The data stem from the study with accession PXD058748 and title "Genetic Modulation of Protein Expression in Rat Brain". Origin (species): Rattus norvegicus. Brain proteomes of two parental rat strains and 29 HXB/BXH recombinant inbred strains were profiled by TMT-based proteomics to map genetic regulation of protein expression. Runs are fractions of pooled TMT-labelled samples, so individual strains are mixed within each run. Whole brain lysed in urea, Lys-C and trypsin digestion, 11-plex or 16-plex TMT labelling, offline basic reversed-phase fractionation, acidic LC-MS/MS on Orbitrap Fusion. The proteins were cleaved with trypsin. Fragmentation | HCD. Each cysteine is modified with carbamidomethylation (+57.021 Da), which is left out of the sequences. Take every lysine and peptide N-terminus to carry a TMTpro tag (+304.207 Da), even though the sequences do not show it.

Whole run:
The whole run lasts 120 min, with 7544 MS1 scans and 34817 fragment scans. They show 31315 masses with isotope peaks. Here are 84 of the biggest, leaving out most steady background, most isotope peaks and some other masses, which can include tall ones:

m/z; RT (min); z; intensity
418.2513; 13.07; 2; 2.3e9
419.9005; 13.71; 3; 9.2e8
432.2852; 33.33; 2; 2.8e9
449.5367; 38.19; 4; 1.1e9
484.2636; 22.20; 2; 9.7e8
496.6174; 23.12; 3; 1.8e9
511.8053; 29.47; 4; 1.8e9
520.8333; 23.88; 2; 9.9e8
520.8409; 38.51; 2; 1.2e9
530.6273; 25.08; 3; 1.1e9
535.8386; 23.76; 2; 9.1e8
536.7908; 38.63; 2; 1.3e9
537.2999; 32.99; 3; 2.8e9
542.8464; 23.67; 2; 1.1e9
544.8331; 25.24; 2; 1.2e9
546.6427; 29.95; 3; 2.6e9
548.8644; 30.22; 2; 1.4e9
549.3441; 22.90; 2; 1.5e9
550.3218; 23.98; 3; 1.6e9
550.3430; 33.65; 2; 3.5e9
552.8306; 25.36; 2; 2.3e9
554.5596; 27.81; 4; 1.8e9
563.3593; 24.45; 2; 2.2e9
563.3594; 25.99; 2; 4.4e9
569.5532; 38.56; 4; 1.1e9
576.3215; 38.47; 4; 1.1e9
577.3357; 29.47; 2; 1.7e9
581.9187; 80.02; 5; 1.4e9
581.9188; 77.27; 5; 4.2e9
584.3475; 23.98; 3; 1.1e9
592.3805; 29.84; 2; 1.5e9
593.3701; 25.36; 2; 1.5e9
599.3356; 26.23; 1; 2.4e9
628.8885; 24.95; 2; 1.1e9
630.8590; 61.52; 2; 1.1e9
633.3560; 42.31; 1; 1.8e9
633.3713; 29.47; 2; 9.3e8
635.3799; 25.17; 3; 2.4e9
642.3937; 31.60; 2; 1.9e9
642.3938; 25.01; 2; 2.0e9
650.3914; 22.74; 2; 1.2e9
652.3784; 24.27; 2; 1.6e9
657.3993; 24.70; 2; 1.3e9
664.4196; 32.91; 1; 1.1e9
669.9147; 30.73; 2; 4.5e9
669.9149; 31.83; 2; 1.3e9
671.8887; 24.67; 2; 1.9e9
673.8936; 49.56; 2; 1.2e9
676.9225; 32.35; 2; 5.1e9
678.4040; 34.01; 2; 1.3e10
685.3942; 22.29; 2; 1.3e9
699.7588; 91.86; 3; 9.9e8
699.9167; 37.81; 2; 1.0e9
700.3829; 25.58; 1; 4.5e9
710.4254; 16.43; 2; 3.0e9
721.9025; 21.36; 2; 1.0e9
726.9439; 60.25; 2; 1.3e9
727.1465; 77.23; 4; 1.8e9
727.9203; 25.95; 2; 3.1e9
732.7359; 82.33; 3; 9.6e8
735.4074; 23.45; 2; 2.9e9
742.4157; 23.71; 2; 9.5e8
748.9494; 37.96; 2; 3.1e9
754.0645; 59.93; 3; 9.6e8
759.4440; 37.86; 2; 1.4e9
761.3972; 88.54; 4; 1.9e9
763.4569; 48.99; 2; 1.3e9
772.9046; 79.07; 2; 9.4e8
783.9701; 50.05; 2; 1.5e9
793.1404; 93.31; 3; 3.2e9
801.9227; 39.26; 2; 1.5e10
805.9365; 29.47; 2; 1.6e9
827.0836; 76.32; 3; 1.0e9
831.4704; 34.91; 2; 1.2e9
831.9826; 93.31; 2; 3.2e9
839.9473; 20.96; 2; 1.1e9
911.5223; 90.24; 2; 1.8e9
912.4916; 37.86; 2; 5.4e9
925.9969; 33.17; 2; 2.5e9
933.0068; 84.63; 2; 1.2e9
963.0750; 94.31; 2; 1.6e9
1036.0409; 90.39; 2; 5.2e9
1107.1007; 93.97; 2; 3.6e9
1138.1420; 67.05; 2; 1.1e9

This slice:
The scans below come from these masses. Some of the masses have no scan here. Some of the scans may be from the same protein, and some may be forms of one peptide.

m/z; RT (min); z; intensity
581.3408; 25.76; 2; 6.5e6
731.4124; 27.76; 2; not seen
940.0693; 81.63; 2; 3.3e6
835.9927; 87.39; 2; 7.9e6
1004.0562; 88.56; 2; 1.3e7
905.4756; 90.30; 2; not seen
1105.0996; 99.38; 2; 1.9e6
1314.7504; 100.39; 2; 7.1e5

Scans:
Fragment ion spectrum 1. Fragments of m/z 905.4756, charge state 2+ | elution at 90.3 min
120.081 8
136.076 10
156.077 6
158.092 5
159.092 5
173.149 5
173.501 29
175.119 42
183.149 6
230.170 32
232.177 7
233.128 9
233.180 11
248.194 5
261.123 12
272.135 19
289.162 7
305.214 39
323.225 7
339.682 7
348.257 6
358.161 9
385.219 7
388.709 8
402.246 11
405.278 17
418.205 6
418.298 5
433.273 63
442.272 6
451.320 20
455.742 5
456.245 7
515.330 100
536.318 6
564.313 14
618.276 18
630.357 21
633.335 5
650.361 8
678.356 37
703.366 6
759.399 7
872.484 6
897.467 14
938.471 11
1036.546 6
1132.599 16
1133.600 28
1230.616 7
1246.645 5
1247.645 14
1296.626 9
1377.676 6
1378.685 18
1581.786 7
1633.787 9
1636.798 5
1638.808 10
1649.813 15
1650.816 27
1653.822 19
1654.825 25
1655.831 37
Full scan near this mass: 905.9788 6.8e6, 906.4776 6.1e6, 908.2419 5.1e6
Identified fragments: y1 +R (175.119) | y2 +N (289.162) | y3 +L (402.246) | y4 +I (515.330) | y5 +D (630.357) | y6 +E (759.399) | y7 +I (872.484) | y9 +PY (1132.599) | y10 +N (1246.645) | y11 +M (1377.676) | b1 +Q (433.273) | b2 +M (564.313) | b3 +N (678.356) | b5 +PY (938.471) | y1-NH3 (158.092) | y2-NH3 (272.135) | y3-NH3 (385.219) | a1 (405.278) | a2 (536.318) | a3 (650.361) | int. PY-CO (233.128) | int. PY (261.123) | int. IED (358.161) | int. DILN (456.245) | int. PYIED (618.276) | immonium Y (136.076) | whole tag (305.214)
Rank 1: QMNPYIEDILNR
Reliability: 0.99
Close rivals: none
Source protein: Exportin-T (Xpot, A0A8I5ZT11)

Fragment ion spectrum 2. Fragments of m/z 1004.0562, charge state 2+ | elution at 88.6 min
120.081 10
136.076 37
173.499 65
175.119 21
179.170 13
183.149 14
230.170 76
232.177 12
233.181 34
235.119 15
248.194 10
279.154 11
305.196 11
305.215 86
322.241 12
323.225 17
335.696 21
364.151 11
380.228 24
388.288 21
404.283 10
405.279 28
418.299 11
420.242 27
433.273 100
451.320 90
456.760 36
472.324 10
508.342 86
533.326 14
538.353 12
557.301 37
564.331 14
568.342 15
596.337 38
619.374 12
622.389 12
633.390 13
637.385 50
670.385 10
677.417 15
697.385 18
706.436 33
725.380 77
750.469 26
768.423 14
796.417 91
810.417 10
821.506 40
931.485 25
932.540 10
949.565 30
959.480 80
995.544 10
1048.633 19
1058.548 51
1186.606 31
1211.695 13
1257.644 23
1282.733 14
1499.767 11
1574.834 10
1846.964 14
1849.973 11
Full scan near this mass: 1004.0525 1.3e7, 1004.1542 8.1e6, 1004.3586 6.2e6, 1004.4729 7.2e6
Identified fragments: y1 +K (451.320) | y2 +G (508.342) | y3 +E (637.385) | y4 +L (750.469) | y5 +A (821.506) | y6 +Q (949.565) | y7 +V (1048.633) | y8 +Y (1211.695) | y9 +A (1282.733) | y11 +YE (1574.834) | b1 +Q (433.273) | b2 +Y (596.337) | b3 +E (725.380) | b4 +A (796.417) | b5 +Y (959.480) | b6 +V (1058.548) | b7 +Q (1186.606) | b8 +A (1257.644) | b10 +LE (1499.767) | y3-H2O (619.374) | y6-NH3 (932.540) | a1 (405.279) | a2 (568.342) | a3 (697.385) | a4 (768.423) | a5 (931.485) | p-NH3++ (995.544) | int. YEA (364.151) | immonium Y (136.076) | whole tag (305.215)
Rank 1: QYEAYVQALEGK
Reliability: 0.99
Close rivals: none
Source protein: Pre-mRNA-splicing regulator WTAP (Wtap, A0A8I5XW36)

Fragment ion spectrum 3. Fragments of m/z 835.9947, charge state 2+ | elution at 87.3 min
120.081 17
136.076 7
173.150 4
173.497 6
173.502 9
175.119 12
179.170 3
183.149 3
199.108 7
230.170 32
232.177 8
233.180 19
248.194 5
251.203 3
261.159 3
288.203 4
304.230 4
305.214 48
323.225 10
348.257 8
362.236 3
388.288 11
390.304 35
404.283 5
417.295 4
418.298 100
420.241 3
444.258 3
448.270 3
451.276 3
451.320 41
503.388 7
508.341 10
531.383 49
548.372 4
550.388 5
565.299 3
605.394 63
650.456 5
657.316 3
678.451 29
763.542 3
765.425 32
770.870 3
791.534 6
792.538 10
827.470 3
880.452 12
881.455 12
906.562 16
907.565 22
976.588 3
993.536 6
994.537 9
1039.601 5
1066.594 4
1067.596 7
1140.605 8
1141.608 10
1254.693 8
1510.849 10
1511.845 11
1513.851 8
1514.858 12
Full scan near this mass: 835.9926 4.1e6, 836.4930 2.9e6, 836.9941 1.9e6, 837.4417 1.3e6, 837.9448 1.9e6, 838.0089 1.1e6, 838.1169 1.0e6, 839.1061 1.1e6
Identified fragments: y1 +K (451.320) | y2 +G (508.341) | y3 +P (605.394) | y4 +C (765.425) | y5 +D (880.452) | y6 +I (993.536) | y7 +F (1140.605) | b1 +L (418.298) | b2 +I (531.383) | b3 +F (678.451) | b4 +I (791.534) | b5 +D (906.562) | b6 +C (1066.594) | a1 (390.304) | a2 (503.388) | a3 (650.456) | a4 (763.542) | int. IF (261.159) | immonium F (120.081) | whole tag (305.214) | y5 iso1 (881.455) | y7 iso1 (1141.608)
Rank 1: LIFIDCPGK
Reliability: 0.99
Close rivals: none
Source protein: Neurofibromin (Nf1, P97526)

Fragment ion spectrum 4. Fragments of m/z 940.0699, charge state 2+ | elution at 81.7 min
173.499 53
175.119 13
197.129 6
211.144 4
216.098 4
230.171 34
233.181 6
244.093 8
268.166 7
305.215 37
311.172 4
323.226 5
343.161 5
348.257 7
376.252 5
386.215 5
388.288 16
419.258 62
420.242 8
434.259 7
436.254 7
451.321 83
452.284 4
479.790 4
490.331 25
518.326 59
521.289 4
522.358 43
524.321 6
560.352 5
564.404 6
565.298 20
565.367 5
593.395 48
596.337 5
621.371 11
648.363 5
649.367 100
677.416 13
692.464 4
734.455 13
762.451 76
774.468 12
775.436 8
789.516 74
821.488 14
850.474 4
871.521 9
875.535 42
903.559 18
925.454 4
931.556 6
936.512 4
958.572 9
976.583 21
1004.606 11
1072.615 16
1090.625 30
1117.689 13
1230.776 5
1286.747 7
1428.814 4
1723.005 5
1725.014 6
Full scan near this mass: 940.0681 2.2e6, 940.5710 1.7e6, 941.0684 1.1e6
Identified fragments: y1 +K (451.321) | y2 +A (522.358) | y3 +A (593.395) | y4 +V (692.464) | y5 +P (789.516) | y6 +N (903.559) | y6++ (452.284) | y7 +T (1004.606) | y8 +L (1117.689) | y9 +I (1230.776) | b1 +N (419.258) | b2 +V (518.326) | b3 +M (649.367) | b4 +I (762.451) | b5 +L (875.535) | b6 +T (976.583) | b7 +N (1090.625) | b9 +PV (1286.747) | b11 +AA (1428.814) | b6-H2O (958.572) | b7-H2O (1072.615) | a2 (490.331) | a3 (621.371) | a4 (734.455) | p-NH3++ (931.556) | int. PV (197.129) | int. TN (216.098) | int. PVA (268.166) | int. NPV (311.172) | whole tag (305.215)
Rank 1: NVMILTNPVAAK
Reliability: 0.99
Close rivals: none
Source protein: Testin (Tes, Q2LAP6)

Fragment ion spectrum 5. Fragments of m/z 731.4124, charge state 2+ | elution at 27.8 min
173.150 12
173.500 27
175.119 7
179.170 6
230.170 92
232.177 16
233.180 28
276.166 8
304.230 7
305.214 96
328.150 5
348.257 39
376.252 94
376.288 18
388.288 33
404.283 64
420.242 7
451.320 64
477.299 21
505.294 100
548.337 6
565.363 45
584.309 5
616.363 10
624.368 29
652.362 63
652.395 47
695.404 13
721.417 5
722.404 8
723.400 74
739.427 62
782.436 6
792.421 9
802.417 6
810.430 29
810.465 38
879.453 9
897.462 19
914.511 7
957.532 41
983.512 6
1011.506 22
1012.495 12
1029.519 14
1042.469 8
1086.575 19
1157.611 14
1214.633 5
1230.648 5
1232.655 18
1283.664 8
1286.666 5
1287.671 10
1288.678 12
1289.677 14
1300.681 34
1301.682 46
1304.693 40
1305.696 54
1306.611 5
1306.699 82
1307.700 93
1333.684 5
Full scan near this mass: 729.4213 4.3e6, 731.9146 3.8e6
Identified fragments: y1 +K (451.320) | y2 +N (565.363) | y3 +S (652.395) | y4 +S (739.427) | y5 +A (810.465) | y6 +F (957.532) | y7 +E (1086.575) | b1 +A (376.252) | b2 +E (505.294) | b3 +F (652.362) | b4 +A (723.400) | b5 +S (810.430) | b6 +S (897.462) | b7 +N (1011.506) | y2-NH3 (548.337) | y4-H2O (721.417) | b5-H2O (792.421) | b6-H2O (879.453) | a1 (348.257) | a2 (477.299) | a3 (624.368) | a4 (695.404) | a5 (782.436) | a7 (983.512) | p-H2O++ (722.404) | whole tag (305.214)
Rank 1: AEFASSNK
Reliability: 0.99
Close rivals: none
Source protein: Leucine zipper transcription factor-like protein 1 (Lztfl1, Q562C6)

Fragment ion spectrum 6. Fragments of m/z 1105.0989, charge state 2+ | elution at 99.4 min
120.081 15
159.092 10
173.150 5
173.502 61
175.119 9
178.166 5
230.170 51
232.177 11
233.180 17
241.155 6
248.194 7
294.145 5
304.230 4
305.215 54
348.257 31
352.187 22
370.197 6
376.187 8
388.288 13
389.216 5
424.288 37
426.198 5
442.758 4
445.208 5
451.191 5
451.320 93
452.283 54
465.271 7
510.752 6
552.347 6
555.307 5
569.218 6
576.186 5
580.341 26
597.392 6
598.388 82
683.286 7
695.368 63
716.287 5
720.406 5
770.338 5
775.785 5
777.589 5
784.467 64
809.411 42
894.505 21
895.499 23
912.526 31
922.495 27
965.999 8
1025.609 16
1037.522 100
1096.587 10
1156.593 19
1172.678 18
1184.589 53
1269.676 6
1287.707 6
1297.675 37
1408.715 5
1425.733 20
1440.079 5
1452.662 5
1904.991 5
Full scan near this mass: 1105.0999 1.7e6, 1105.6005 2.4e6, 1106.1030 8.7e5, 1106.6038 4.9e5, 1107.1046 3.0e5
Identified fragments: y1 +K (451.320) | y2 +F (598.388) | y3 +W (784.467) | y4 +Q (912.526) | y5 +I (1025.609) | y6 +F (1172.678) | y7 +D (1287.707) | b1 +F (452.283) | b2 +Q (580.341) | b3 +D (695.368) | b4 +N (809.411) | b5 +L (922.495) | b6 +D (1037.522) | b7 +F (1184.589) | b8 +I (1297.675) | b9 +Q (1425.733) | y4-NH3 (895.499) | b9-NH3 (1408.715) | a1 (424.288) | a2 (552.347) | a5 (894.505) | a7 (1156.593) | a8 (1269.676) | p-NH3++ (1096.587) | int. LDF (376.187) | int. FIQ (389.216) | immonium F (120.081) | immonium W (159.092) | whole tag (305.215)
Rank 1: FQDNLDFIQWFK
Reliability: 0.99
Close rivals: none
Source protein: Microtubule-associated protein RP/EB family member 2 (Mapre2, Q3B8Q0)

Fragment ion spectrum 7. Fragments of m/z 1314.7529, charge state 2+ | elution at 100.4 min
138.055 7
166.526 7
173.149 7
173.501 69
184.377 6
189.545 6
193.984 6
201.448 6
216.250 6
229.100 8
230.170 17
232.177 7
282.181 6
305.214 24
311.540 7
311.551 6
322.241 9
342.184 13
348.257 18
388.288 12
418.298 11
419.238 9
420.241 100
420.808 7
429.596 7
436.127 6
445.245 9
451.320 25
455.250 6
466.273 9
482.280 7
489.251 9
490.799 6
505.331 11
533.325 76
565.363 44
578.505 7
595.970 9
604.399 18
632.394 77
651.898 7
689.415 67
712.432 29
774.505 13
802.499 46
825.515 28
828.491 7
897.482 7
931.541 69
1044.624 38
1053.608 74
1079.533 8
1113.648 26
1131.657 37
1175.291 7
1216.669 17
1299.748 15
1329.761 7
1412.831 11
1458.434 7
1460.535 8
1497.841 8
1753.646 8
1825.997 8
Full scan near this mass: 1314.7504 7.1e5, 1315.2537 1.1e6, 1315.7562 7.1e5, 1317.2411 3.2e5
Identified fragments: y1 +K (451.320) | y2 +N (565.363) | y3 +F (712.432) | y4 +L (825.515) | y6 +PM (1053.608) | y7 +Y (1216.669) | y8 +L (1329.761) | y10 +PA (1497.841) | b1 +D (420.241) | b2 +L (533.325) | b3 +V (632.394) | b4 +G (689.415) | b5 +L (802.499) | b6 +E (931.541) | b7 +L (1044.624) | b8 +S (1131.657) | b10 +PA (1299.748) | b11 +L (1412.831) | b8-H2O (1113.648) | a2 (505.331) | a3 (604.399) | a5 (774.505) | int. PM (229.100) | int. PAL (282.181) | int. PML (342.184) | int. PALY (445.245) | int. PMLF (489.251) | whole tag (305.214)
Rank 1: DLVGLELSPALYPMLFNK
Reliability: 0.99
Close rivals: none
Source protein: Neurofibromin (Nf1, P97526)

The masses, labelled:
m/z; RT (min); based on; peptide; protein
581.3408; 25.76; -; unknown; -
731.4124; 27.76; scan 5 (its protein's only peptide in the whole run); AEFASSNK; Lztfl1 (rests on one peptide)
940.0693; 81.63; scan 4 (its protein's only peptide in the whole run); NVMILTNPVAAK; Tes (rests on one peptide)
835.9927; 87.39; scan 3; LIFIDCPGK; Nf1
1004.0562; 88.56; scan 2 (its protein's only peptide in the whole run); QYEAYVQALEGK; Wtap (rests on one peptide)
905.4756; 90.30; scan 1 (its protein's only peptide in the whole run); QMNPYIEDILNR; Xpot (rests on one peptide)
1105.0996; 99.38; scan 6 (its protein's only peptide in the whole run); FQDNLDFIQWFK; Mapre2 (rests on one peptide)
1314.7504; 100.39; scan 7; DLVGLELSPALYPMLFNK; Nf1

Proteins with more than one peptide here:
- Scans 3 and 7: 2 peptides of Neurofibromin (Nf1, P97526). These scans cover residues 921-938 and 1687-1695 of its 2820 residues.